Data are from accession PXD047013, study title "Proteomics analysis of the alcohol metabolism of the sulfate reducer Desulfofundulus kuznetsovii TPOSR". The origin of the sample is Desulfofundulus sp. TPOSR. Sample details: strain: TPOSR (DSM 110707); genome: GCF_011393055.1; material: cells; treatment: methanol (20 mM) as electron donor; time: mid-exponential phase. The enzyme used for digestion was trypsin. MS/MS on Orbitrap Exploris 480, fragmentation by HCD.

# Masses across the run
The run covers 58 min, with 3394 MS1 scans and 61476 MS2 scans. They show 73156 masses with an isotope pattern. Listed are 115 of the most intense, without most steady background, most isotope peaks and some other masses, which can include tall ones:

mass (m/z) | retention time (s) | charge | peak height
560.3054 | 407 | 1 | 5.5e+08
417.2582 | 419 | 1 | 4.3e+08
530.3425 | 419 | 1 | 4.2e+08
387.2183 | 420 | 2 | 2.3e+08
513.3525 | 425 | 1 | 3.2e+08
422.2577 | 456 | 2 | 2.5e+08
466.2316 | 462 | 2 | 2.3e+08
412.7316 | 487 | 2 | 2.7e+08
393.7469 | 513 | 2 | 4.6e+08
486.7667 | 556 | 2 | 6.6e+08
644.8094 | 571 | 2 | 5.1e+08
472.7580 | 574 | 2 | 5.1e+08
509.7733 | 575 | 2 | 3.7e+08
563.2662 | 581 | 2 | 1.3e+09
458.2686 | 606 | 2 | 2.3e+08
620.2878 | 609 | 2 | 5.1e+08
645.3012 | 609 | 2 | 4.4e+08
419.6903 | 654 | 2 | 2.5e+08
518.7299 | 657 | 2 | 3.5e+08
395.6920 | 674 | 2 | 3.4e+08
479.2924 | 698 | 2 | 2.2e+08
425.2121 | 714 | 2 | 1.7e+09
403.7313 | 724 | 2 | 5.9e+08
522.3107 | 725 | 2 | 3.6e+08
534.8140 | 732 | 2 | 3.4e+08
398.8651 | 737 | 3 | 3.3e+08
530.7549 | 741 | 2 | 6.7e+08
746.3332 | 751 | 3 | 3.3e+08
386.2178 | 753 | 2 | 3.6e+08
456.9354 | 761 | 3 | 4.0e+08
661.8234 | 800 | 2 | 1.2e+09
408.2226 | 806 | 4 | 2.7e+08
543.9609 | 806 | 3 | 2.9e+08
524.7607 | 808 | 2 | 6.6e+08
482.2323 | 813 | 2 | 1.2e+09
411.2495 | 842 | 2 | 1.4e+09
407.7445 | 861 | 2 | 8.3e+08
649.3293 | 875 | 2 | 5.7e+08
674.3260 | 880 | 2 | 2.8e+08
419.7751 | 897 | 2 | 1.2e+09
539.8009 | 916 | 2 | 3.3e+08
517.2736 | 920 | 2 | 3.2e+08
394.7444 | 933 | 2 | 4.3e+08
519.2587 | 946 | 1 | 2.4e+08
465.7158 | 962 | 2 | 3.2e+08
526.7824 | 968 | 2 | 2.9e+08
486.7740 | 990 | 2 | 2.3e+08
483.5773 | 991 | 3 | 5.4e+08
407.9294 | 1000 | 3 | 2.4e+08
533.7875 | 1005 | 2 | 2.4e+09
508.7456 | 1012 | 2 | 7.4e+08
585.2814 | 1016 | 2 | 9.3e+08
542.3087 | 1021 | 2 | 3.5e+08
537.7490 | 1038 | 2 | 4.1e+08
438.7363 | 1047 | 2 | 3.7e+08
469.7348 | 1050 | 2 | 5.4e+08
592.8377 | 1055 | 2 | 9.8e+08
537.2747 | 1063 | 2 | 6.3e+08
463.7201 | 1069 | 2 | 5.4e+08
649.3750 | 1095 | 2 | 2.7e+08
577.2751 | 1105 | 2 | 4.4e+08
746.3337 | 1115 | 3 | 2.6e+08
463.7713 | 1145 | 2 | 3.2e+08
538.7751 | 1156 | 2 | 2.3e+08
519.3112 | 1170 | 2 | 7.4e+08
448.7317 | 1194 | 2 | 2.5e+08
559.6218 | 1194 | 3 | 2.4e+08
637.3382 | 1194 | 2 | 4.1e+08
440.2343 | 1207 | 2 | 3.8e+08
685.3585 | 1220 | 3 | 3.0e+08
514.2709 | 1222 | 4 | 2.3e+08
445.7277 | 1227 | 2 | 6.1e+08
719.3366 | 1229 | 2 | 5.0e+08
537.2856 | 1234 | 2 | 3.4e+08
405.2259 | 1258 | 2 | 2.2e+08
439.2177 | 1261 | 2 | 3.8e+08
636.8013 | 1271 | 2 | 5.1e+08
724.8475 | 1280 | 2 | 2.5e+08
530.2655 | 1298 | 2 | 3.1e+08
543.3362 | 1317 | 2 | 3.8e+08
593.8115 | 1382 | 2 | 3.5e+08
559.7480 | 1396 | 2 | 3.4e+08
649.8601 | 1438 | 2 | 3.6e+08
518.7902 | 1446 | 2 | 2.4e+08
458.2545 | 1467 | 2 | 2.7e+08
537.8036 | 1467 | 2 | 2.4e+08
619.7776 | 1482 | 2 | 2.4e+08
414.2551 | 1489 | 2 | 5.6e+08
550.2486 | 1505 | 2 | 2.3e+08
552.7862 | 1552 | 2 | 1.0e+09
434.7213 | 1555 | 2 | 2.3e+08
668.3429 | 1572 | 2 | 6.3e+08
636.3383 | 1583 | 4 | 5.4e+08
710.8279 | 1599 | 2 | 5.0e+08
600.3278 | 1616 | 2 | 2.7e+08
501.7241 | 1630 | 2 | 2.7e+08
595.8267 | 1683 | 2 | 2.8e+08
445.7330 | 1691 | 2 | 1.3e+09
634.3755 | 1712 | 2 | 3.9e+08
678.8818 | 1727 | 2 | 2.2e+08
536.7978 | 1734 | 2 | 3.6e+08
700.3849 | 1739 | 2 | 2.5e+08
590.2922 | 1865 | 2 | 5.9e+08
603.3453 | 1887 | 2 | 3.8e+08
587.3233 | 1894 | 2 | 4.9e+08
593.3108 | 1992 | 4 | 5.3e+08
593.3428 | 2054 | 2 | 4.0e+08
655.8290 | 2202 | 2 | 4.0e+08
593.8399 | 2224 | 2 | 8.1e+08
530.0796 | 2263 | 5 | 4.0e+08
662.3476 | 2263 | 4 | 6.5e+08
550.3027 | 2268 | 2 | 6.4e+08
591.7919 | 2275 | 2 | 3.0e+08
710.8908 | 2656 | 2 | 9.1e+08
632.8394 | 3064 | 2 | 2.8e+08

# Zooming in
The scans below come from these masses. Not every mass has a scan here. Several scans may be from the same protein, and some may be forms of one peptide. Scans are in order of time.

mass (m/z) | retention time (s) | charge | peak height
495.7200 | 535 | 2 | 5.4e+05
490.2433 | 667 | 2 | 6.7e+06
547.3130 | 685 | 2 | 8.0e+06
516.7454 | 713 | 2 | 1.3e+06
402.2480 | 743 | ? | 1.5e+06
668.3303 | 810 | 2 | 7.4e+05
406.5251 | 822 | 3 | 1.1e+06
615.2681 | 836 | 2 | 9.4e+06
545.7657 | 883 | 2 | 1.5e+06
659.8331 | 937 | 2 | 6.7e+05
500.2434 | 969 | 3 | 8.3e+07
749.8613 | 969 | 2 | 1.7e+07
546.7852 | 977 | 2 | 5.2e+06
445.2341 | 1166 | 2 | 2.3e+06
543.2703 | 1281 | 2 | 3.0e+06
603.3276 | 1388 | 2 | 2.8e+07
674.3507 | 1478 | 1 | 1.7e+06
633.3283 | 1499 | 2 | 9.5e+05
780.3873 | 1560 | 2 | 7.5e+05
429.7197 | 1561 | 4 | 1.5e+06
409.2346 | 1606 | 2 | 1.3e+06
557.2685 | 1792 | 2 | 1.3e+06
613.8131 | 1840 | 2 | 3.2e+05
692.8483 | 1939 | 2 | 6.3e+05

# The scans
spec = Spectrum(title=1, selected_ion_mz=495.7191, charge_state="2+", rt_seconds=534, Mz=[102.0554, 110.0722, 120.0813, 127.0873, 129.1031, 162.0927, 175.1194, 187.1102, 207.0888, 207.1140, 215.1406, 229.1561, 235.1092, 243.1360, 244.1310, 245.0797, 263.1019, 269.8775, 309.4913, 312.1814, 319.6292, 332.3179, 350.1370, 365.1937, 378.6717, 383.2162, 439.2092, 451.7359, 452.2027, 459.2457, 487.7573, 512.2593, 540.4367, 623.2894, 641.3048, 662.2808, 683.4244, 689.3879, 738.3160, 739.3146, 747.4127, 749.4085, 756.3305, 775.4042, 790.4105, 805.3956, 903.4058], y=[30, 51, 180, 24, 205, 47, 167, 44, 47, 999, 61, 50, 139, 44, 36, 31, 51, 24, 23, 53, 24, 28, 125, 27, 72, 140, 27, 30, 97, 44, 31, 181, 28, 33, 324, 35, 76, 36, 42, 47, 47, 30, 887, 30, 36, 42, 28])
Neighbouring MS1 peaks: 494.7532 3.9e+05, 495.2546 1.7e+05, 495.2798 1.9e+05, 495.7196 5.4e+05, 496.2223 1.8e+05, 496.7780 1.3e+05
Ion assignments: 102.0554 imm(E), 110.0722 imm(H), 120.0813 imm(F), 175.1194 y1, 207.1140 a2, 235.1092 b2, 245.0797 internal DE, 263.1019 internal FD, 312.1814 y2, 350.1370 b3, 378.6717 y6^2+, 383.2162 y3, 452.2027 y7^2+, 512.2593 y4, 623.2894 y5-H2O, 641.3048 y5, 738.3160 y6-H2O, 739.3146 y6-NH3, 756.3305 y6, 903.4058 y7
Putative peptide: SFDEEAHR
Confidence: high, 99%
Runners-up: n/a
Source protein: Nicotinamidase/pyrazinamidase (SAMN02745219_00961, A0A1M6DL03, Desulfofundulus thermosubterraneus)

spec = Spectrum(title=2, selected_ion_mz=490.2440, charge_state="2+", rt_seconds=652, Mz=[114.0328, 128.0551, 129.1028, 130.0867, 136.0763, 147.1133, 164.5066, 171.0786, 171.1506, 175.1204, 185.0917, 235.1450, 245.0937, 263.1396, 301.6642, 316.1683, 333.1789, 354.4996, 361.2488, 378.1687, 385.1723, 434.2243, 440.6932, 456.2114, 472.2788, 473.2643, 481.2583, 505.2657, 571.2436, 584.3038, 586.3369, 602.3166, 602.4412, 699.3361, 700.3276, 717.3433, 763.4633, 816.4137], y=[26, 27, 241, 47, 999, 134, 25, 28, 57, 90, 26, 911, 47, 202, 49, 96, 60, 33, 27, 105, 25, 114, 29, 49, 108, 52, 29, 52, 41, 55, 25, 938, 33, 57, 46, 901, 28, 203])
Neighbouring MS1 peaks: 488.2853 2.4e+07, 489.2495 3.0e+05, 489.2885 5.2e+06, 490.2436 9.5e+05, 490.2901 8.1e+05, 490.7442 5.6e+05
Ion assignments: 129.1028 y1-H2O, 130.0867 y1-NH3, 136.0763 imm(Y), 147.1133 y1, 235.1450 a2, 263.1396 b2, 301.6642 y6^2+, 333.1789 y3, 378.1687 b3, 385.1723 internal DPAT, 434.2243 y4, 456.2114 internal PATGE, 505.2657 y5, 584.3038 y6-H2O, 602.3166 y6, 699.3361 y7-H2O, 700.3276 y7-NH3, 717.3433 y7, 816.4137 y8
Putative peptide: YVDPATGEK
Confidence: high, 99%
Runners-up: n/a
Source protein: NADH-quinone oxidoreductase subunit F (SAMN02745219_03254, A0A1M6LVU7, Desulfofundulus thermosubterraneus)

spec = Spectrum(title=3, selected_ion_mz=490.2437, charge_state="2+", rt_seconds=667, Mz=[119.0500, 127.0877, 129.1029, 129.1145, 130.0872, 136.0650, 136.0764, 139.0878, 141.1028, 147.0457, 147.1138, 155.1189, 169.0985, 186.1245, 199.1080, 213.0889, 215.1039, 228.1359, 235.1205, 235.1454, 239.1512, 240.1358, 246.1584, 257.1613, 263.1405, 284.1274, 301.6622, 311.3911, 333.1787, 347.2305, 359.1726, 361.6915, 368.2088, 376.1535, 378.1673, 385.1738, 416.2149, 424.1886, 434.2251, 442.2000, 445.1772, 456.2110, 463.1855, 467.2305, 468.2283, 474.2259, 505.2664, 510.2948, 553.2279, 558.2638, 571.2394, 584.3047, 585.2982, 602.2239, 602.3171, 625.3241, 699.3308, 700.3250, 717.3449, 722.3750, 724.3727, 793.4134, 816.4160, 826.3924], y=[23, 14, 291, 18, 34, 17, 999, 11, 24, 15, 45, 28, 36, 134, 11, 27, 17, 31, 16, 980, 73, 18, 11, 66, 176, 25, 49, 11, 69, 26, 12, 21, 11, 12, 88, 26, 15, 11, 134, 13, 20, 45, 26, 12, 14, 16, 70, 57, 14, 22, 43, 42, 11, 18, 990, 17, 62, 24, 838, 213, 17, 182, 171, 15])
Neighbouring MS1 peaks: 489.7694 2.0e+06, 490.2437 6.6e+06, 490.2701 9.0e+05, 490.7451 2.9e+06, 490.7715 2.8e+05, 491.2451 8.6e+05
Same precursor as scan 2 and at about the same time. Recurring here: that scan's y1, y3, y4, y5, y6, y6^2+, y7 and y8.
Ion assignments: 129.1029 y1-H2O, 130.0872 y1-NH3, 136.0764 imm(Y), 141.1028 internal PA-CO, 147.1138 y1, 169.0985 internal PA, 213.0889 internal DP, 215.1039 internal VD, 235.1454 a2, 263.1405 b2, 284.1274 internal DPA, 301.6622 y6^2+, 333.1787 y3, 359.1726 y7^2+, 378.1673 b3, 385.1738 internal DPAT, 416.2149 y4-H2O, 434.2251 y4, 456.2110 internal PATGE, 505.2664 y5, 584.3047 y6-H2O, 602.3171 y6, 699.3308 y7-H2O, 700.3250 y7-NH3, 717.3449 y7, 816.4160 y8
Putative peptide: YVDPATGEK
Confidence: high, 99%
Runners-up: n/a
Source protein: NADH-quinone oxidoreductase subunit F (SAMN02745219_03254, A0A1M6LVU7, Desulfofundulus thermosubterraneus)

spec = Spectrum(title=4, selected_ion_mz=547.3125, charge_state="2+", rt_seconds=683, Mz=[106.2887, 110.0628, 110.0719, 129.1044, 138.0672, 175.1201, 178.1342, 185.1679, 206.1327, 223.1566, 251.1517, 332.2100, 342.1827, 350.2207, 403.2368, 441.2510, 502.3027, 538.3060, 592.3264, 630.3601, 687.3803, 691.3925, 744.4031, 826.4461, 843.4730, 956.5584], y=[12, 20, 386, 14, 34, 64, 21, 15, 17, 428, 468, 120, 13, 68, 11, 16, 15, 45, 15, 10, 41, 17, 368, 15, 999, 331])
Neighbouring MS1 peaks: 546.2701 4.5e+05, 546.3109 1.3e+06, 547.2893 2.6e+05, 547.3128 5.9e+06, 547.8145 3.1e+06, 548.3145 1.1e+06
Ion assignments: 110.0719 imm(H), 175.1201 y1, 223.1566 a2, 251.1517 b2, 332.2100 b3-H2O, 350.2207 b3, 403.2368 y3, 502.3027 y4, 538.3060 p-H2O^2+, 592.3264 b6, 630.3601 y5, 687.3803 y6, 691.3925 b7, 744.4031 y7, 826.4461 y8-NH3, 843.4730 y8, 956.5584 y9
Putative peptide: HLVGGQVVER
Confidence: high, 99%
Runners-up: n/a
Source protein: NADH-quinone oxidoreductase subunit F (SAMN02745219_03254, A0A1M6LVU7, Desulfofundulus thermosubterraneus)

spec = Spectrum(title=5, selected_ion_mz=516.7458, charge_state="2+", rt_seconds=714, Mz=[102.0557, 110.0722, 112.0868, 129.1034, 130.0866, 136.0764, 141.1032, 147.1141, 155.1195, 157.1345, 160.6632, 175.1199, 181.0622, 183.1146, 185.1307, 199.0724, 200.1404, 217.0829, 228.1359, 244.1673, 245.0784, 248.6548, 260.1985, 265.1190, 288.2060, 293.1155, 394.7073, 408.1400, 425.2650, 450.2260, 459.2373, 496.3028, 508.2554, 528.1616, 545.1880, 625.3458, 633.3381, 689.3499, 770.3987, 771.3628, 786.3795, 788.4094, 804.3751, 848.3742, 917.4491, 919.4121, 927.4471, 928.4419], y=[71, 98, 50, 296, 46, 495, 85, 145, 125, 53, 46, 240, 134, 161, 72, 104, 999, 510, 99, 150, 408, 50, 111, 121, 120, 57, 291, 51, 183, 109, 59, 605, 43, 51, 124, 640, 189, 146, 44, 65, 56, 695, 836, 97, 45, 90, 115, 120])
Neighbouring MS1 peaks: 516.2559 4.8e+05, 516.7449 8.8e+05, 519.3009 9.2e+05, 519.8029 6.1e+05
Ion assignments: 102.0557 imm(E), 110.0722 imm(H), 112.0868 imm(R-NH3), 136.0764 imm(Y), 175.1199 y1, 217.0829 a2, 245.0784 b2, 248.6548 y4^2+, 265.1190 internal EY-CO, 288.2060 y2, 293.1155 internal EY, 394.7073 y6^2+, 408.1400 b3, 425.2650 y3, 450.2260 y7-H2O^2+, 496.3028 y4, 625.3458 y5, 770.3987 y6-H2O, 788.4094 y6, 917.4491 y7
Putative peptide: DEYEAHIR
Confidence: high, 99%
Runners-up: n/a
Source protein: NADH-quinone oxidoreductase subunit F (SAMN02745219_03254, A0A1M6LVU7, Desulfofundulus thermosubterraneus)

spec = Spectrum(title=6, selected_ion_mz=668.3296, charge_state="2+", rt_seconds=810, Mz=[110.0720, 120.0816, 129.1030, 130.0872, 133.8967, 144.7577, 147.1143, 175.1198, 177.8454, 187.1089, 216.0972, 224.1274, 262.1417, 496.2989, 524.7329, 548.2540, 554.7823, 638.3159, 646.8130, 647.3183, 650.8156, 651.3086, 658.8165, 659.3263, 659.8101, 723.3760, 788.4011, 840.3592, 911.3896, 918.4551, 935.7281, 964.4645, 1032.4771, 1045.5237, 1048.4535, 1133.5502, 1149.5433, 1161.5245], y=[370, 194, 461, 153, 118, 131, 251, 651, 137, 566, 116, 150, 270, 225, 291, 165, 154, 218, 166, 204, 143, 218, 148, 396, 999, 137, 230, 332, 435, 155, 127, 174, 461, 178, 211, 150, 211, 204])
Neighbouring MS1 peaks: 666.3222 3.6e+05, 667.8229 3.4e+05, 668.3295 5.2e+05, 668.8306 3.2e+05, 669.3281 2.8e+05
Relative to scan 5, this peptide measures about 303.17 Da heavier. The peaks in common include that scan's y1, y4 and y6. Shifted by that mass: scan 5's b2 to 548.2540 (b4 here).
Ion assignments: 110.0720 imm(H), 120.0816 imm(F), 175.1198 y1, 496.2989 y4, 524.7329 b8^2+, 548.2540 b4, 659.3263 p-H2O^2+, 659.8101 p-NH3^2+, 788.4011 y6, 840.3592 b6, 911.3896 b7, 1032.4771 y8, 1048.4535 b8, 1161.5245 b9
Putative peptide: FRDEYEAHIR
Confidence: high, 99%
Runners-up: n/a
Source protein: NADH-quinone oxidoreductase subunit F (SAMN02745219_03254, A0A1M6LVU7, Desulfofundulus thermosubterraneus)

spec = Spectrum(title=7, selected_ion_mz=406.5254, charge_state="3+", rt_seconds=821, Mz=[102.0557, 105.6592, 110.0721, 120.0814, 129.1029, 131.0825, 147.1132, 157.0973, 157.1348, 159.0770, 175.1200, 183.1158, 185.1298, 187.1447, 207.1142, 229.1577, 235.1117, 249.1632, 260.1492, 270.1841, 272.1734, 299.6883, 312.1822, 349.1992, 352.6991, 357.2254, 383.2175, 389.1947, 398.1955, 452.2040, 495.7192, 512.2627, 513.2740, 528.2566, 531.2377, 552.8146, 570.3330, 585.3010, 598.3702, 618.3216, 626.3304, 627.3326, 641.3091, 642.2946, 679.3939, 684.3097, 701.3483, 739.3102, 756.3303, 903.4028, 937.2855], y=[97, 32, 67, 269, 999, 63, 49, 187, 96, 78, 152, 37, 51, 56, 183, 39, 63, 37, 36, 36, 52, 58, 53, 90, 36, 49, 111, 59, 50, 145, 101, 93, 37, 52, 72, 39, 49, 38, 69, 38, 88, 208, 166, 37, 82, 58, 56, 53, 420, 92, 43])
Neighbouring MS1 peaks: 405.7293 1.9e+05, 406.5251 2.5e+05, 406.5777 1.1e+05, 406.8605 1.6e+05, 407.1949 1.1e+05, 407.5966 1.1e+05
Relative to scan 1, this peptide measures about 227.13 Da heavier. Shared peaks include that scan's y1, y2, y3, y4, y5, y6, y7 and y7^2+.
Ion assignments: 102.0557 imm(E), 110.0721 imm(H), 120.0814 imm(F), 129.1029 a2, 131.0825 internal AS-CO, 157.0973 b2, 159.0770 internal AS, 175.1200 y1, 312.1822 y2, 383.2175 y3, 452.2040 y7^2+, 495.7192 y8^2+, 512.2627 y4, 531.2377 y9^2+, 641.3091 y5, 739.3102 y6-NH3, 756.3303 y6, 903.4028 y7
Putative peptide: GVASFDEEAHR
Confidence: high, 99%
Runners-up: n/a
Source protein: Nicotinamidase/pyrazinamidase (SAMN02745219_00961, A0A1M6DL03, Desulfofundulus thermosubterraneus)

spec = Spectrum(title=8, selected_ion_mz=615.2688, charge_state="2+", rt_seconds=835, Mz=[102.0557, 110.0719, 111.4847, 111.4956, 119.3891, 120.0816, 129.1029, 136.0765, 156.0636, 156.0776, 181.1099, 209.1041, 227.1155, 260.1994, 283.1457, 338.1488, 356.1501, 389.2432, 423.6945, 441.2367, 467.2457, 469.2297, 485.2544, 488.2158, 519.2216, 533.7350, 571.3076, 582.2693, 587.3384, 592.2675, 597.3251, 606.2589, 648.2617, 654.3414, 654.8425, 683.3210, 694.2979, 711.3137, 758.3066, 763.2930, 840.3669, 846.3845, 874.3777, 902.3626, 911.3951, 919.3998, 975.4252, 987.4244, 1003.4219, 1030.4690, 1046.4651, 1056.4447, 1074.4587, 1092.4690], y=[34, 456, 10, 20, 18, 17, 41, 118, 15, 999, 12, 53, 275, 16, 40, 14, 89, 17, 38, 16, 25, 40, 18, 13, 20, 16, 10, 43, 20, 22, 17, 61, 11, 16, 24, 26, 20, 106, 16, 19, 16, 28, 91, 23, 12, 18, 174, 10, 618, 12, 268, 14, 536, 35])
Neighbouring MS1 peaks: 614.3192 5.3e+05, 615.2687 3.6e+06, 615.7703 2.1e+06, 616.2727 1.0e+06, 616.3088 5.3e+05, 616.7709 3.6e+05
Ion assignments: 102.0557 imm(E), 110.0719 imm(H), 120.0816 imm(F), 136.0765 imm(Y), 156.0776 y1, 209.1041 y2-H2O, 227.1155 y2, 283.1457 a2, 338.1488 y3-H2O, 467.2457 b3, 519.2216 y4, 533.7350 y8^2+, 582.2693 b4, 606.2589 p-H2O^2+, 648.2617 y5, 683.3210 a5, 711.3137 b5, 763.2930 y6, 846.3845 a6, 874.3777 b6, 902.3626 y7-NH3, 919.3998 y7, 975.4252 a7, 1003.4219 b7, 1046.4651 a8, 1056.4447 b8-H2O, 1074.4587 b8
Putative peptide: YFRDEYEAH
Confidence: high, 99%
Runners-up: n/a
Source protein: NADH-quinone oxidoreductase subunit F (SAMN02745219_03254, A0A1M6LVU7, Desulfofundulus thermosubterraneus)

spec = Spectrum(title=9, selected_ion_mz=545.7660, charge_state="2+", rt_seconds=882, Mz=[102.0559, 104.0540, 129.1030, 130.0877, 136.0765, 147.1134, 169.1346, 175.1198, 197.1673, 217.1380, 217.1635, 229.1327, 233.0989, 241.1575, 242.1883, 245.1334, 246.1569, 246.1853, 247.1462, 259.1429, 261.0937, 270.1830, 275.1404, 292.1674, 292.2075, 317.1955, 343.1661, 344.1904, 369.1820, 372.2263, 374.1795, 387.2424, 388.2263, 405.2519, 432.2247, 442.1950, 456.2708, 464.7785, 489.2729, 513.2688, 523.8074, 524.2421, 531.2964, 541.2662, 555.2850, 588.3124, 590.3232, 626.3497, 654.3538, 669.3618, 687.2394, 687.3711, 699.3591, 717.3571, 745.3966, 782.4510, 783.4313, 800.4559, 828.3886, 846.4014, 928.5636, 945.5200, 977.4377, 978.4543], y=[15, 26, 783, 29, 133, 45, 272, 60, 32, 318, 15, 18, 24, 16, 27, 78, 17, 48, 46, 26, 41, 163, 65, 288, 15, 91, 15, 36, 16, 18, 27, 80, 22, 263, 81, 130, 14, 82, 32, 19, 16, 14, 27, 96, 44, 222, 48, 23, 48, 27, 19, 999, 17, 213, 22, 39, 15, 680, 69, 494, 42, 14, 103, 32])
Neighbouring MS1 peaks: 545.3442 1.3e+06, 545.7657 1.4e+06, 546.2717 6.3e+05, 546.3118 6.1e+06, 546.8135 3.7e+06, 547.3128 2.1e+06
Ion assignments: 102.0559 imm(E), 104.0540 imm(M), 175.1198 y1, 217.1380 a2, 229.1327 y2-NH3, 245.1334 b2, 246.1569 y2, 317.1955 y3, 343.1661 internal GVDA, 374.1795 b3, 432.2247 y4, 531.2964 y5, 588.3124 y6, 717.3571 y7, 828.3886 y8-H2O, 846.4014 y8, 977.4377 y9
Putative peptide: LMEEGVDAAR
Confidence: high, 99%
Runners-up: n/a
Source protein: Phosphoesterase RecJ domain-containing protein (SAMN02745219_00309, A0A1M6B4V9, Desulfofundulus thermosubterraneus)
Likely interfering peptide: YKLPTNEVK [z=2] - 147.1134 y1, 292.1674 b2, 405.2519 b3, 489.2729 y4, 687.3711 y6, 800.4559 y7

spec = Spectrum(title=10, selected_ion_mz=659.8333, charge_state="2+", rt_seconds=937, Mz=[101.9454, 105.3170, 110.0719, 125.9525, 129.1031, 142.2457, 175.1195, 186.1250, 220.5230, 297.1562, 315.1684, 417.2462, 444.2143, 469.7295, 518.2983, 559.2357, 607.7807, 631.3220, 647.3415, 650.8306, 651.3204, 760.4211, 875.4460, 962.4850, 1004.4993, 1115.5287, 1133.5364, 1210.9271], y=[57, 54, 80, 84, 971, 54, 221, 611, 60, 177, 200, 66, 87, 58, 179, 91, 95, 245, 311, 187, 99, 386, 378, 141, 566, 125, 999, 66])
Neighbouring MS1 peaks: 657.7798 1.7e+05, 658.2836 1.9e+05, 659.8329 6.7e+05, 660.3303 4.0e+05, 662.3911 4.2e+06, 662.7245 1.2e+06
Ion assignments: 175.1195 y1, 186.1250 b2, 297.1562 b3-H2O, 315.1684 b3, 417.2462 y3, 444.2143 b4, 518.2983 y4, 559.2357 b5, 631.3220 y10^2+, 647.3415 y5, 650.8306 p-H2O^2+, 651.3204 p-NH3^2+, 760.4211 y6, 875.4460 y7, 1004.4993 y8, 1115.5287 y9-H2O, 1133.5364 y9
Putative peptide: GKEEDIETLER
Confidence: high, 99%
Runners-up: n/a
Source protein: NADH-quinone oxidoreductase subunit F (SAMN02745219_03254, A0A1M6LVU7, Desulfofundulus thermosubterraneus)

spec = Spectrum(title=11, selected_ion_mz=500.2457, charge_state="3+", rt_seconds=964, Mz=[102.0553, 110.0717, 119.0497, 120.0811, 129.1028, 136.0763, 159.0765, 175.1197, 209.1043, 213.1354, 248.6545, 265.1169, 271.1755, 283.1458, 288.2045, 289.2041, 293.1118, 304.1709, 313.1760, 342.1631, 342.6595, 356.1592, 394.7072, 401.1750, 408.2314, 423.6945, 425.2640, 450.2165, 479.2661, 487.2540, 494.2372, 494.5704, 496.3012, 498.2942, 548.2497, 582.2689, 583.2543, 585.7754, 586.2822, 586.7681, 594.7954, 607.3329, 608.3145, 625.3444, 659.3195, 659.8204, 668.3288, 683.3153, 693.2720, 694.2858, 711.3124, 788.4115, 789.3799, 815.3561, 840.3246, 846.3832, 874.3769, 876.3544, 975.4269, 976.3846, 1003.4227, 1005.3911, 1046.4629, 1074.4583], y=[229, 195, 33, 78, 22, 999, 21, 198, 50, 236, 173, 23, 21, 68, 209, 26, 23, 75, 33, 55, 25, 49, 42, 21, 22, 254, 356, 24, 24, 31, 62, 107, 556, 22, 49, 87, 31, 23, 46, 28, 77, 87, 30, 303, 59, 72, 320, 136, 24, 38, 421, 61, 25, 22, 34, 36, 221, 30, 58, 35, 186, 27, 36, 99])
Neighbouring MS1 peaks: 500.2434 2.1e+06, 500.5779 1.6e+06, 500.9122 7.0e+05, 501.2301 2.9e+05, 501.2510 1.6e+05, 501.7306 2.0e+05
Against scan 6, the neutral mass is about 163.07 Da heavier. The peaks in common include that scan's y1, y4 and y6. Shifted by that mass: scan 6's b4 to 711.3124 (b5 here), b6 to 1003.4227 (b7 here), b7 to 1074.4583 (b8 here).
Ion assignments: 102.0553 imm(E), 110.0717 imm(H), 120.0811 imm(F), 136.0763 imm(Y), 175.1197 y1, 209.1043 internal AH, 213.1354 y3^2+, 248.6545 y4^2+, 271.1755 y2-NH3, 283.1458 a2, 288.2045 y2, 293.1118 internal EY, 304.1709 y5-H2O^2+, 313.1760 y5^2+, 356.1592 b5^2+, 394.7072 y6^2+, 425.2640 y3, 450.2165 b3-NH3, 494.2372 p-H2O^3+, 494.5704 p-NH3^3+, 496.3012 y4, 548.2497 internal FRDE, 582.2689 b4, 586.2822 y9-NH3^2+, 594.7954 y9^2+, 607.3329 y5-H2O, 608.3145 y5-NH3, 625.3444 y5, 659.3195 y10-H2O^2+, 659.8204 y10-NH3^2+, 668.3288 y10^2+, 683.3153 a5, 694.2858 b5-NH3, 711.3124 b5, 788.4115 y6, 846.3832 a6, 874.3769 b6, 975.4269 a7, 1003.4227 b7, 1046.4629 a8, 1074.4583 b8
Putative peptide: YFRDEYEAHIR
Confidence: high, 99%
Runners-up: n/a
Source protein: NADH-quinone oxidoreductase subunit F (SAMN02745219_03254, A0A1M6LVU7, Desulfofundulus thermosubterraneus)

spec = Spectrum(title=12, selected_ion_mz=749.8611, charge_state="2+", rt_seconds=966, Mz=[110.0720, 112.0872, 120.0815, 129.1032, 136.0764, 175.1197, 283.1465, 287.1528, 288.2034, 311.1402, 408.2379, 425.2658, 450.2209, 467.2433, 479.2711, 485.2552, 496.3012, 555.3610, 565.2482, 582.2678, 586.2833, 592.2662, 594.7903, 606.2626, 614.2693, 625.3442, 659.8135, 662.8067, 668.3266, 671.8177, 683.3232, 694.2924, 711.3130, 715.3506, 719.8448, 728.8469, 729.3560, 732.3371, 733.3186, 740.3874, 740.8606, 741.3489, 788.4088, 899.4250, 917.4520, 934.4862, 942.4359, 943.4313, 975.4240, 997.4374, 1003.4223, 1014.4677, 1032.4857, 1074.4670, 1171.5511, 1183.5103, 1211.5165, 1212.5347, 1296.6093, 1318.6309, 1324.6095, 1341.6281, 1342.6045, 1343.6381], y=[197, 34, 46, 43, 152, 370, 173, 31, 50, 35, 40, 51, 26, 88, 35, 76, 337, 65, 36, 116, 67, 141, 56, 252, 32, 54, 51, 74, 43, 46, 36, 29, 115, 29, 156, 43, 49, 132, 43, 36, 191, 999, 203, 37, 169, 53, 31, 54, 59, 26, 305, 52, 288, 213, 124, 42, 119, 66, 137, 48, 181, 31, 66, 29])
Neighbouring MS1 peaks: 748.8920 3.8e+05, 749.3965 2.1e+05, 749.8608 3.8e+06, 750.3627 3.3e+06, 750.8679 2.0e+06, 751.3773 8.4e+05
Same neutral mass as scan 11, at another charge and at about the same time. Recurring here: that scan's y1, y2, y3, y4, y5, y6, y9^2+ and y10^2+.
Ion assignments: 110.0720 imm(H), 112.0872 imm(R-NH3), 120.0815 imm(F), 136.0764 imm(Y), 175.1197 y1, 283.1465 a2, 288.2034 y2, 311.1402 b2, 408.2379 y3-NH3, 425.2658 y3, 450.2209 b3-NH3, 467.2433 b3, 479.2711 y4-NH3, 496.3012 y4, 565.2482 b4-NH3, 582.2678 b4, 586.2833 y9-NH3^2+, 594.7903 y9^2+, 606.2626 b9^2+, 625.3442 y5, 659.8135 y10-NH3^2+, 662.8067 b10^2+, 668.3266 y10^2+, 694.2924 b5-NH3, 711.3130 b5, 740.8606 p-H2O^2+, 741.3489 p-NH3^2+, 788.4088 y6, 917.4520 y7, 975.4240 a7, 1003.4223 b7, 1014.4677 y8-H2O, 1032.4857 y8, 1074.4670 b8, 1171.5511 y9-NH3, 1211.5165 b9, 1296.6093 a10, 1318.6309 y10-NH3, 1324.6095 b10
Putative peptide: YFRDEYEAHIR
Confidence: high, 99%
Runners-up: n/a
Source protein: NADH-quinone oxidoreductase subunit F (SAMN02745219_03254, A0A1M6LVU7, Desulfofundulus thermosubterraneus)

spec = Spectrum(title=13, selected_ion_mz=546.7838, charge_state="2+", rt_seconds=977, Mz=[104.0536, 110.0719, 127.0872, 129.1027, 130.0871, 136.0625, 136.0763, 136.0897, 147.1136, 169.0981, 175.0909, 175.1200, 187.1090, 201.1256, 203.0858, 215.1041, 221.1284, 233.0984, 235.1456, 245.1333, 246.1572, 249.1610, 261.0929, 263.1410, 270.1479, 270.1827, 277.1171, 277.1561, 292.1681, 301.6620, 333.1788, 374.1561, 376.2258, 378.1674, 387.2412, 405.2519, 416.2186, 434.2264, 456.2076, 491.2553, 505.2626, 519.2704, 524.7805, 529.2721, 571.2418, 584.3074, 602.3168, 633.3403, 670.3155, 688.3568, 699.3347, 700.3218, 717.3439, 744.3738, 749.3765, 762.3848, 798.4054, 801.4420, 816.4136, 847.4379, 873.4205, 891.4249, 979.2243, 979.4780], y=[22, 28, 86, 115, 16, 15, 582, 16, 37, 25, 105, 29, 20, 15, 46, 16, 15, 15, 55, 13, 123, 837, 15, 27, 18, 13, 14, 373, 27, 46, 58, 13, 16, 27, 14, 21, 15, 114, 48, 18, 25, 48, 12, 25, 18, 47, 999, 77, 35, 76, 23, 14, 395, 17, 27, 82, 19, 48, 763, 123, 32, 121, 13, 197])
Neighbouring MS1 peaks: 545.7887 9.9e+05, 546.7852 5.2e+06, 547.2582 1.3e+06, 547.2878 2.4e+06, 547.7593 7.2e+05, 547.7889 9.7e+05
Relative to scan 2, the neutral mass is about 113.08 Da heavier. The peaks in common include that scan's y1, y3, y4, y5, y6, y6^2+, y7 and y8. Shifted by that mass: scan 2's b2 to 376.2258 (b3 here), b3 to 491.2553 (b4 here).
Ion assignments: 129.1027 y1-H2O, 130.0871 y1-NH3, 136.0763 imm(Y), 147.1136 y1, 169.0981 internal PA, 187.1090 internal VD-CO, 215.1041 internal VD, 235.1456 internal YV-CO, 249.1610 a2, 263.1410 internal YV, 270.1479 internal PAT, 277.1561 b2, 301.6620 y6^2+, 333.1788 y3, 376.2258 b3, 378.1674 internal YVD, 416.2186 y4-H2O, 434.2264 y4, 456.2076 internal PATGE, 491.2553 b4, 505.2626 y5, 584.3074 y6-H2O, 602.3168 y6, 699.3347 y7-H2O, 700.3218 y7-NH3, 717.3439 y7, 798.4054 y8-H2O, 816.4136 y8, 979.4780 y9
Putative peptide: LYVDPATGEK
Confidence: high, 99%
Runners-up: n/a
Source protein: NADH-quinone oxidoreductase subunit F (SAMN02745219_03254, A0A1M6LVU7, Desulfofundulus thermosubterraneus)

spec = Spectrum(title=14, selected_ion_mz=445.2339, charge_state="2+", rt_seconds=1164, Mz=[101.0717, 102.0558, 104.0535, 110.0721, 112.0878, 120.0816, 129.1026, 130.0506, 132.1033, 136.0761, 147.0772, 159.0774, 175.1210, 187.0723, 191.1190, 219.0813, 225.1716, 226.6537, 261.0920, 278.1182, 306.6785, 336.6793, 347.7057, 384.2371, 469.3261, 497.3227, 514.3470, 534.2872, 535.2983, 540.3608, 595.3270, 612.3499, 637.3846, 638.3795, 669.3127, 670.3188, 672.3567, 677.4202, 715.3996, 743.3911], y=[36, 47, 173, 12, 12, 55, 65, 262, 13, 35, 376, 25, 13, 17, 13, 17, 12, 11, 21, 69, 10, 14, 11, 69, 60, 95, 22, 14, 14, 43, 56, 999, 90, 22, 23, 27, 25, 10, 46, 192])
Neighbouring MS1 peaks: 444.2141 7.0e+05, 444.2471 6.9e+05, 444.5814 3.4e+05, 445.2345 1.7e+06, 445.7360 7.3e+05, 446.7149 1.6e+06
Ion assignments: 101.0717 imm(Q), 104.0535 imm(M), 112.0878 imm(R-NH3), 130.0506 y1-NH3, 147.0772 y1, 261.0920 y2-NH3, 278.1182 y2, 306.6785 b5^2+, 384.2371 b3, 469.3261 a4, 497.3227 b4, 595.3270 b5-NH3, 612.3499 b5, 715.3996 a6, 743.3911 b6
Putative peptide: RINLDMQ
Confidence: fairly high, 90%
Runners-up: n/a
Source protein: Methyl-accepting chemotaxis protein (MCP) signalling domain-containing protein (SAMN02745219_00169, A0A1M6AJB6, Desulfofundulus thermosubterraneus)

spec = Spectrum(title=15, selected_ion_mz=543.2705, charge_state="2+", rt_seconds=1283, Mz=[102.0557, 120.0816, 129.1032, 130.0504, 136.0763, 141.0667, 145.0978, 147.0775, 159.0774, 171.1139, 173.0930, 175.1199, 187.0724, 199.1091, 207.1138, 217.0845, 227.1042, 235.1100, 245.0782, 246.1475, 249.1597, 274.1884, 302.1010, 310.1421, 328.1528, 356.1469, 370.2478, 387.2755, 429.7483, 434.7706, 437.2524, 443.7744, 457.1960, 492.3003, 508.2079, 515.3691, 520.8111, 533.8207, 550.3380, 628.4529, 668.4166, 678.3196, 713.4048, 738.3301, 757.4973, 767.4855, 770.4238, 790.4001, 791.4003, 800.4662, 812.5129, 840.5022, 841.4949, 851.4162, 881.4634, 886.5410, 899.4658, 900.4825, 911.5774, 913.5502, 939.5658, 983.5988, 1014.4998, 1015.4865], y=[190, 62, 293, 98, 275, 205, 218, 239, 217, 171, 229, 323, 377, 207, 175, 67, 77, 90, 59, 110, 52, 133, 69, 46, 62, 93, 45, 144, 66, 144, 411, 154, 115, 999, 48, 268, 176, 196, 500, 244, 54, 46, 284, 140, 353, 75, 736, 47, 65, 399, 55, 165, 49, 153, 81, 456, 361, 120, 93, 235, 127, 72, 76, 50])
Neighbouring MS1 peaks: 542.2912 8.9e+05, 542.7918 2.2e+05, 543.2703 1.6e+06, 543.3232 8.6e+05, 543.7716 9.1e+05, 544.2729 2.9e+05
Ion assignments: 102.0557 imm(E), 136.0763 imm(Y), 159.0774 a2, 175.1199 y1, 187.0724 b2, 274.1884 y2, 302.1010 internal DEG, 437.2524 y3, 550.3380 y4, 713.4048 y5, 770.4238 y6, 881.4634 y7-H2O, 899.4658 y7, 1014.4998 y8
Putative peptide: ADEGYIYVR
Confidence: high, 99%
Runners-up: n/a
Source protein: NADH-quinone oxidoreductase subunit F (SAMN02745219_03254, A0A1M6LVU7, Desulfofundulus thermosubterraneus)

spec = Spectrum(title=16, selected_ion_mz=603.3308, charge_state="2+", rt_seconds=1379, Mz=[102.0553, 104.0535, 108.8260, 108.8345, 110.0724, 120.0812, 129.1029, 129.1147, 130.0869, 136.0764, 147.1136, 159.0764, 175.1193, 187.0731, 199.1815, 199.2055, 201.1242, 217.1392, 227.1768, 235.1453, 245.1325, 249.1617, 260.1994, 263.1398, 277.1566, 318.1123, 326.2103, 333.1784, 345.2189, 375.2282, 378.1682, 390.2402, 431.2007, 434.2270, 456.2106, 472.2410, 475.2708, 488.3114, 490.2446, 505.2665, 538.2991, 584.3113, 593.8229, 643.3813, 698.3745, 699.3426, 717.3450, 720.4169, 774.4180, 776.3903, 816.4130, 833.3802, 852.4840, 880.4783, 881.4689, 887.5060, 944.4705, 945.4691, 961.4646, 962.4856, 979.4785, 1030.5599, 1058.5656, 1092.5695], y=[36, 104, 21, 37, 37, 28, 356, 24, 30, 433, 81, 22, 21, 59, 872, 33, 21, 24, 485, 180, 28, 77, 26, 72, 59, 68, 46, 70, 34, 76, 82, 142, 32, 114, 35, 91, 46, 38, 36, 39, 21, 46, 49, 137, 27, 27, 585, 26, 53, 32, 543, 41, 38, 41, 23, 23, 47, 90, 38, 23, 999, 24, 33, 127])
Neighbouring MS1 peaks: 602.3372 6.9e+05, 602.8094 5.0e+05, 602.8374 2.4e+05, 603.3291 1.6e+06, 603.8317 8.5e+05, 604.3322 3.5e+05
Against scan 13, the neutral mass is about 113.09 Da heavier. Shared peaks include that scan's y1, y3, y4, y5, y7, y8 and y9. Moved by the same mass: that scan's b2 to 390.2402 (b3 here).
Ion assignments: 102.0553 imm(E), 129.1029 y1-H2O, 130.0869 y1-NH3, 136.0764 imm(Y), 147.1136 y1, 159.0764 internal TG, 187.0731 internal GE, 199.1815 a2, 227.1768 b2, 235.1453 internal YV-CO, 249.1617 internal LY-CO, 263.1398 internal YV, 277.1566 internal LY, 333.1784 y3, 378.1682 internal YVD, 390.2402 b3, 434.2270 y4, 456.2106 internal PATGE, 490.2446 y9^2+, 505.2665 y5, 584.3113 y6-H2O, 717.3450 y7, 816.4130 y8, 961.4646 y9-H2O, 979.4785 y9, 1092.5695 y10
Putative peptide: LLYVDPATGEK
Confidence: high, 99%
Runners-up: n/a
Source protein: NADH-quinone oxidoreductase subunit F (SAMN02745219_03254, A0A1M6LVU7, Desulfofundulus thermosubterraneus)

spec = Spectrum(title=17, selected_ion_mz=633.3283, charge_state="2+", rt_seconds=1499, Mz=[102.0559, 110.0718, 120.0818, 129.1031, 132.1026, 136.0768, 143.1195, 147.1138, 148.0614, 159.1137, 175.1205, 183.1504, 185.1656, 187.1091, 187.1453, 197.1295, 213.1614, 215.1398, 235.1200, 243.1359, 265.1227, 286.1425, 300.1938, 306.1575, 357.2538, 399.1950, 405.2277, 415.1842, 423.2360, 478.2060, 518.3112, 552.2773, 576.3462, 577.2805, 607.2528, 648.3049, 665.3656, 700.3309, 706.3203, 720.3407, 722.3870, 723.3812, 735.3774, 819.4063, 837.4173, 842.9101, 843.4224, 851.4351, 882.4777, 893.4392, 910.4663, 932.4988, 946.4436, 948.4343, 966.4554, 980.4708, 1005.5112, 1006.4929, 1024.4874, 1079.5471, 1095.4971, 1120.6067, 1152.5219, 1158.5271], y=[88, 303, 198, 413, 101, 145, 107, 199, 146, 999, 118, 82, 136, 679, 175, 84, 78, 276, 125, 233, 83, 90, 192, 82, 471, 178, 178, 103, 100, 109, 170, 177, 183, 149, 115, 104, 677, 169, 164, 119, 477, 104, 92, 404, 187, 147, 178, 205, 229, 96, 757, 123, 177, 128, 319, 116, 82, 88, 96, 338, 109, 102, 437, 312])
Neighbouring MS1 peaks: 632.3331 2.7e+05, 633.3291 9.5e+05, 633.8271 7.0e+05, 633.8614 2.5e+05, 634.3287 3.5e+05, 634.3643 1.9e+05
Ion assignments: 102.0559 imm(E), 110.0718 imm(H), 148.0614 y1, 159.1137 a2, 187.1091 b2, 243.1359 y2-H2O, 300.1938 b3, 306.1575 internal PHA, 405.2277 internal PHAV, 415.1842 internal LEGD, 518.3112 internal PHAVL, 665.3656 y6, 819.4063 y8-H2O, 837.4173 y8, 966.4554 y9, 1005.5112 b10, 1079.5471 y10
Putative peptide: SVLEGDPHAVLE
Confidence: high, 98%
Runners-up: n/a
Source protein: NADH-quinone oxidoreductase subunit F (SAMN02745219_03254, A0A1M6LVU7, Desulfofundulus thermosubterraneus)

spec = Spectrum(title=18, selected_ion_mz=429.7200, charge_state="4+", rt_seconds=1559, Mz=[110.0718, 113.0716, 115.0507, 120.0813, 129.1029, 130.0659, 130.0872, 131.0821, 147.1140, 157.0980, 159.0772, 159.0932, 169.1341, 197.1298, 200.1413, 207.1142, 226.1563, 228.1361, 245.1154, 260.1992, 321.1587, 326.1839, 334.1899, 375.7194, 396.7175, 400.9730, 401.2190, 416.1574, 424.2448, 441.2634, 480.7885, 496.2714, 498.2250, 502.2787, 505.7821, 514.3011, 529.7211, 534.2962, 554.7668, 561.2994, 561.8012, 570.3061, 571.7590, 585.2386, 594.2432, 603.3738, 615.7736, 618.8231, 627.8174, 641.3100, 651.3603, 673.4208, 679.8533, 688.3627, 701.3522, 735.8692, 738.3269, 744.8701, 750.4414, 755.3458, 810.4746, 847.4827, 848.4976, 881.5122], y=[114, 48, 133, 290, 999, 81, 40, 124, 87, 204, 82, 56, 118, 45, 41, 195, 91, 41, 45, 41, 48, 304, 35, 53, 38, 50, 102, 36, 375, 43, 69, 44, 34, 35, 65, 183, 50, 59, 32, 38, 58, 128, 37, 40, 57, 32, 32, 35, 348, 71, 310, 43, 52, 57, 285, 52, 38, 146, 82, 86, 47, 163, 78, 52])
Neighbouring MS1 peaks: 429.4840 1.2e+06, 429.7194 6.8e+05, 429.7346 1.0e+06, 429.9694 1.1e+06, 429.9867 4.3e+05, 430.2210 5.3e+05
Relative to scan 7, the neutral mass is about 498.30 Da heavier. The peaks in common include scan 7's b2. Shifted by that mass, divided by the ion's charge: that scan's y1 to 673.4208 (y5 here), y2 to 810.4746 (y6 here), y3 to 881.5122 (y7 here), y7^2+ to 701.3522 (y11^2+ here), y8^2+ to 744.8701 (y12^2+ here).
Ion assignments: 110.0718 imm(H), 120.0813 imm(F), 129.1029 a2, 130.0872 y1-NH3, 131.0821 internal AS-CO, 147.1140 y1, 157.0980 b2, 159.0772 internal AS, 159.0932 imm(W), 200.1413 a3, 228.1361 b3, 260.1992 y2, 441.2634 y7^2+, 505.7821 y8^2+, 561.2994 y9-H2O^2+, 570.3061 y9^2+, 618.8231 y10-H2O^2+, 627.8174 y10^2+, 673.4208 y5, 701.3522 y11^2+, 735.8692 y12-H2O^2+, 744.8701 y12^2+, 810.4746 y6, 881.5122 y7
Putative peptide: GVASFDEEAHRWALK
Confidence: high, 99%
Runners-up: n/a
Source protein: Nicotinamidase/pyrazinamidase (SAMN02745219_00961, A0A1M6DL03, Desulfofundulus thermosubterraneus)

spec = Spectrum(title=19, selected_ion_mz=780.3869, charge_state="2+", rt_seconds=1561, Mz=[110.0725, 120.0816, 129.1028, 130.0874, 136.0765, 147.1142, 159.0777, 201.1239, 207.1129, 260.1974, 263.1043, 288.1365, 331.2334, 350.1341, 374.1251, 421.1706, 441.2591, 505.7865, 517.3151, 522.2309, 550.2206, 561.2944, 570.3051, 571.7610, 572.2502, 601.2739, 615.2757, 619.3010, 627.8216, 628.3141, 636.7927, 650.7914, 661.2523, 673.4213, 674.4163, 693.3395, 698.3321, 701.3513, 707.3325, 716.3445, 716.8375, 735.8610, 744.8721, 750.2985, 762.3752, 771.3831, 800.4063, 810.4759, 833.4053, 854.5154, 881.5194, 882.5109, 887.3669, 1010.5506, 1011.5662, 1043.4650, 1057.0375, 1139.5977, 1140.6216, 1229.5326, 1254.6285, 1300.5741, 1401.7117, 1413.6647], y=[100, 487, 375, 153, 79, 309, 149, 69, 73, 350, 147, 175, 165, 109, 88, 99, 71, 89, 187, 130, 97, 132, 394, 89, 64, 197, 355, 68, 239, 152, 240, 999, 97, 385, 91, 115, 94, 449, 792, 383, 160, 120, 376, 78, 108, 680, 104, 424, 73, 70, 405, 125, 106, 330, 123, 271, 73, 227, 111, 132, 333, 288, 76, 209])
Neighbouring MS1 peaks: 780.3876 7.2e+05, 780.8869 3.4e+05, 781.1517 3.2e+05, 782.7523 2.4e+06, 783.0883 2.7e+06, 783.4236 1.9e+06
Relative to scan 18, the neutral mass is about 156.09 Da lighter. The two peak together, so the shorter may have broken off the longer in the ion source. Recurring here: scan 18's y6, y7, y7^2+, y8^2+, y9^2+, y10^2+, y11^2+ and y12^2+.
Ion assignments: 110.0725 imm(H), 120.0816 imm(F), 129.1028 y1-H2O, 130.0874 y1-NH3, 147.1142 y1, 159.0777 b2, 260.1974 y2, 263.1043 internal FD, 288.1365 b3-H2O, 331.2334 y3, 350.1341 internal SFD, 421.1706 b4, 441.2591 y7^2+, 505.7865 y8^2+, 517.3151 y4, 522.2309 b9^2+, 550.2206 b5, 561.2944 y9-H2O^2+, 570.3051 y9^2+, 615.2757 b10^2+, 619.3010 y10-NH3^2+, 627.8216 y10^2+, 650.7914 b11^2+, 661.2523 b6-H2O, 673.4213 y5, 698.3321 b12-H2O^2+, 701.3513 y11^2+, 707.3325 b12^2+, 735.8610 y12-H2O^2+, 744.8721 y12^2+, 750.2985 b7, 771.3831 p-H2O^2+, 810.4759 y6, 881.5194 y7, 887.3669 b8, 1010.5506 y8, 1043.4650 b9, 1139.5977 y9, 1229.5326 b10, 1254.6285 y10, 1300.5741 b11, 1401.7117 y11, 1413.6647 b12
Putative peptide: ASFDEEAHRWALK
Confidence: high, 99%
Runners-up: n/a
Source protein: Nicotinamidase/pyrazinamidase (SAMN02745219_00961, A0A1M6DL03, Desulfofundulus thermosubterraneus)

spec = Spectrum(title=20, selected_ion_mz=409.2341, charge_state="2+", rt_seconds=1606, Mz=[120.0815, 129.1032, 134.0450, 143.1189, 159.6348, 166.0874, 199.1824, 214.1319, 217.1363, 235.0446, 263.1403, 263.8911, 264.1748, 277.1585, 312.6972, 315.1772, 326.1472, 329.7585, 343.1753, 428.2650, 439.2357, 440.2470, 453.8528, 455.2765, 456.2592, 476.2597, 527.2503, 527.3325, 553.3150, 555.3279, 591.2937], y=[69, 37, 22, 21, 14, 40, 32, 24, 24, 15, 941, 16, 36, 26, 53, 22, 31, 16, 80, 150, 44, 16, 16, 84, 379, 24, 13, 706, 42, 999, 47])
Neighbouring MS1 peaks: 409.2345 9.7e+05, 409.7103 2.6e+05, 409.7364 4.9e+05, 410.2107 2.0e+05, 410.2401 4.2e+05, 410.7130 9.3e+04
Ion assignments: 120.0815 imm(F), 166.0874 y1, 214.1319 b2, 263.1403 y2, 315.1772 a3, 326.1472 b3-NH3, 343.1753 b3, 428.2650 a4, 439.2357 b4-NH3, 456.2592 b4, 527.3325 a5, 555.3279 b5
Putative peptide: GREIVPF
Confidence: high, 98%
Runners-up: n/a
Source protein: Nicotinamidase/pyrazinamidase (SAMN02745219_00961, A0A1M6DL03, Desulfofundulus thermosubterraneus)

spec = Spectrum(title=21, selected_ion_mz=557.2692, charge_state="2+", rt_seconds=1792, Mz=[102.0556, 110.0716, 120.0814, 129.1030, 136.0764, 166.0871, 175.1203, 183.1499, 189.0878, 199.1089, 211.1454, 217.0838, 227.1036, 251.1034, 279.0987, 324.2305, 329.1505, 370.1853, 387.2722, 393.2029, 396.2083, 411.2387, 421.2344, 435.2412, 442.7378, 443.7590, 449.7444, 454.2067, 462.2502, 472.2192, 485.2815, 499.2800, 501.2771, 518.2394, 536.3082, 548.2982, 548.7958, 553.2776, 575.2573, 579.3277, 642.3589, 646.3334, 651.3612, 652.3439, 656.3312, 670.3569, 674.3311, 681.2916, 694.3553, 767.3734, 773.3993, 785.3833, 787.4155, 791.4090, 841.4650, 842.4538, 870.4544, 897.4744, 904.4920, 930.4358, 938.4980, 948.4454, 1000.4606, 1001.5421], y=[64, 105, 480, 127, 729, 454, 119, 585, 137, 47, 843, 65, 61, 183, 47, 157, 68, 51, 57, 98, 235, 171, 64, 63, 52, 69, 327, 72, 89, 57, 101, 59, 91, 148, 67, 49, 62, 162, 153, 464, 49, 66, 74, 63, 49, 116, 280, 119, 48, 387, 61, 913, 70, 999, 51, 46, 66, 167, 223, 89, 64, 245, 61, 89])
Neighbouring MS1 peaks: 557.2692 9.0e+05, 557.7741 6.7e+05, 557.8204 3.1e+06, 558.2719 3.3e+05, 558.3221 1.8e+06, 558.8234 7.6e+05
Ion assignments: 102.0556 a1, 120.0814 imm(F), 136.0764 imm(Y), 166.0871 y1, 329.1505 y2, 454.2067 b4-H2O, 472.2192 b4, 553.2776 b5-H2O, 642.3589 a6, 652.3439 b6-H2O, 670.3569 b6, 767.3734 b7-H2O, 785.3833 b7, 930.4358 b8-H2O, 948.4454 b8
Putative peptide: EADRVVDYF
Confidence: high, 98%
Runners-up: n/a
Source protein: Methyl-accepting chemotaxis protein (MCP) signalling domain-containing protein (SAMN02745219_00169, A0A1M6AJB6, Desulfofundulus thermosubterraneus)

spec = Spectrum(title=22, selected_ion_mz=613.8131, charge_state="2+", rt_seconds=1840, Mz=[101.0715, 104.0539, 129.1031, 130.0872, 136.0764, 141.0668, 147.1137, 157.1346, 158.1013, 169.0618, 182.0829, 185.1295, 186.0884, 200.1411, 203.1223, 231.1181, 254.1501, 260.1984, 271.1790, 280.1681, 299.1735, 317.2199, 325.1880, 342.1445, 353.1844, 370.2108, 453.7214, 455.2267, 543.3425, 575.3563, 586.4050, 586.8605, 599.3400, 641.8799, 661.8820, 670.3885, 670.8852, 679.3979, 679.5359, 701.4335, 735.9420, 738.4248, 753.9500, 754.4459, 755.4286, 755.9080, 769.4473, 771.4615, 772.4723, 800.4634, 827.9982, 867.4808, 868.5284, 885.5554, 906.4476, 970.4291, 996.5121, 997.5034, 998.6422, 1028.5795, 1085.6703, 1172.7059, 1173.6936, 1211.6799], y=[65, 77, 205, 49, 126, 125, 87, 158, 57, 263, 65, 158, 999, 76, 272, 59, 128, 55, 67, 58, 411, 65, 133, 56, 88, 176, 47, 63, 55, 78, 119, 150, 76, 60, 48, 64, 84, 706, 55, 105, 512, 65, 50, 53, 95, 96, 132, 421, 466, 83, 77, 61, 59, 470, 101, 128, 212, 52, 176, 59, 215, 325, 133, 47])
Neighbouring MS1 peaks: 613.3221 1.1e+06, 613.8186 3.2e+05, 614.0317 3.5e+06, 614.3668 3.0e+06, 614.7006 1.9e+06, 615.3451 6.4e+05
Ion assignments: 104.0539 imm(M), 129.1031 y1-H2O, 130.0872 y1-NH3, 136.0764 imm(Y), 147.1137 y1, 203.1223 a2, 231.1181 b2, 260.1984 y2, 575.3563 y5, 738.4248 y6, 996.5121 y8
Putative peptide: MVEEYPFAIK
Confidence: medium, 80%
Runners-up: something else - very low, 20%
Source protein: Nicotinamidase/pyrazinamidase (SAMN02745219_00961, A0A1M6DL03, Desulfofundulus thermosubterraneus), if the peptide is right

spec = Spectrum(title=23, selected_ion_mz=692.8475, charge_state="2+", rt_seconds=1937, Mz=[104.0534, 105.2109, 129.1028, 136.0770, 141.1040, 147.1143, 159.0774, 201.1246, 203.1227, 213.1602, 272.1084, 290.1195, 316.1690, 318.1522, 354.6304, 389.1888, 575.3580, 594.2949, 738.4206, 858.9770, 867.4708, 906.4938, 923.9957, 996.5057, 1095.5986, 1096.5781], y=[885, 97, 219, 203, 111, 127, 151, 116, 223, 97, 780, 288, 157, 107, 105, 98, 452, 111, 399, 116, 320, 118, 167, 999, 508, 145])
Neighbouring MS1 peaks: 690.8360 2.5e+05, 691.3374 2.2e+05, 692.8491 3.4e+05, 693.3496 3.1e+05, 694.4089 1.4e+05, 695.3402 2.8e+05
Ion assignments: 104.0534 imm(M), 129.1028 y1-H2O, 136.0770 imm(Y), 147.1143 y1, 159.0774 b2, 272.1084 b3-H2O, 290.1195 b3, 316.1690 internal PFA, 318.1522 internal SMV, 389.1888 b4, 575.3580 y5, 738.4206 y6, 867.4708 y7, 996.5057 y8, 1095.5986 y9
Putative peptide: ASMVEEYPFAIK
Confidence: high, 99%
Runners-up: n/a
Source protein: Nicotinamidase/pyrazinamidase (SAMN02745219_00961, A0A1M6DL03, Desulfofundulus thermosubterraneus)

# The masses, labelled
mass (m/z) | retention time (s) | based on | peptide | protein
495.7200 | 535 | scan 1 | SFDEEAHR | Nicotinamidase/pyrazinamidase (A0A1M6DL03)
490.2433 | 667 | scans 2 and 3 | YVDPATGEK | NADH-quinone oxidoreductase subunit F (A0A1M6LVU7)
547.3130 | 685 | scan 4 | HLVGGQVVER | NADH-quinone oxidoreductase subunit F (A0A1M6LVU7)
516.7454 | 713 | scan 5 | DEYEAHIR | NADH-quinone oxidoreductase subunit F (A0A1M6LVU7)
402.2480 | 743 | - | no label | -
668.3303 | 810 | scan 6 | FRDEYEAHIR | NADH-quinone oxidoreductase subunit F (A0A1M6LVU7)
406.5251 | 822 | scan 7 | GVASFDEEAHR | Nicotinamidase/pyrazinamidase (A0A1M6DL03)
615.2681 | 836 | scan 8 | YFRDEYEAH | NADH-quinone oxidoreductase subunit F (A0A1M6LVU7)
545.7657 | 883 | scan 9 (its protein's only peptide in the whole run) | LMEEGVDAAR | Phosphoesterase RecJ domain-containing protein (A0A1M6B4V9) (rests on one peptide)
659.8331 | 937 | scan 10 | GKEEDIETLER | NADH-quinone oxidoreductase subunit F (A0A1M6LVU7)
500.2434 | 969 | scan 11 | YFRDEYEAHIR | NADH-quinone oxidoreductase subunit F (A0A1M6LVU7)
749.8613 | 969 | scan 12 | YFRDEYEAHIR | NADH-quinone oxidoreductase subunit F (A0A1M6LVU7)
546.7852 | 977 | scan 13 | LYVDPATGEK | NADH-quinone oxidoreductase subunit F (A0A1M6LVU7)
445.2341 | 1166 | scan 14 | RINLDMQ | Methyl-accepting chemotaxis protein (MCP) signalling domain-containing protein (A0A1M6AJB6)
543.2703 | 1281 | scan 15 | ADEGYIYVR | NADH-quinone oxidoreductase subunit F (A0A1M6LVU7)
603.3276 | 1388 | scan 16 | LLYVDPATGEK | NADH-quinone oxidoreductase subunit F (A0A1M6LVU7)
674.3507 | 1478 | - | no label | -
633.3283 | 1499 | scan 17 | SVLEGDPHAVLE | NADH-quinone oxidoreductase subunit F (A0A1M6LVU7)
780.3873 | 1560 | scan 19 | ASFDEEAHRWALK | Nicotinamidase/pyrazinamidase (A0A1M6DL03)
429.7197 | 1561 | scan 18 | GVASFDEEAHRWALK | Nicotinamidase/pyrazinamidase (A0A1M6DL03)
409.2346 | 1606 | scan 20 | GREIVPF | Nicotinamidase/pyrazinamidase (A0A1M6DL03)
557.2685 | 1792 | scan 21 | EADRVVDYF | Methyl-accepting chemotaxis protein (MCP) signalling domain-containing protein (A0A1M6AJB6)
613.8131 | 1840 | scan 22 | MVEEYPFAIK (uncertain) | Nicotinamidase/pyrazinamidase (A0A1M6DL03), if the peptide is right
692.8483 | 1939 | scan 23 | ASMVEEYPFAIK | Nicotinamidase/pyrazinamidase (A0A1M6DL03)

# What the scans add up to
- Scans 1, 7, 18, 19, 20 and 23: 6 peptides of Nicotinamidase/pyrazinamidase (SAMN02745219_00961, A0A1M6DL03, Desulfofundulus thermosubterraneus). These scans cover residues 28-34, 84-95 and 152-166 of its 177 residues. Scan 22 may belong here too.
- Scans 2, 3, 4, 5, 6, 8, 10, 11, 12, 13, 15, 16 and 17: 11 peptides of NADH-quinone oxidoreductase subunit F (SAMN02745219_03254, A0A1M6LVU7, Desulfofundulus thermosubterraneus). These scans cover residues 135-155, 260-271, 282-290, 533-543 and 570-580 of its 650 residues.
- Scans 14 and 21: 2 peptides of Methyl-accepting chemotaxis protein (MCP) signalling domain-containing protein (SAMN02745219_00169, A0A1M6AJB6, Desulfofundulus thermosubterraneus). These scans cover residues 38-46 and 146-152 of its 251 residues.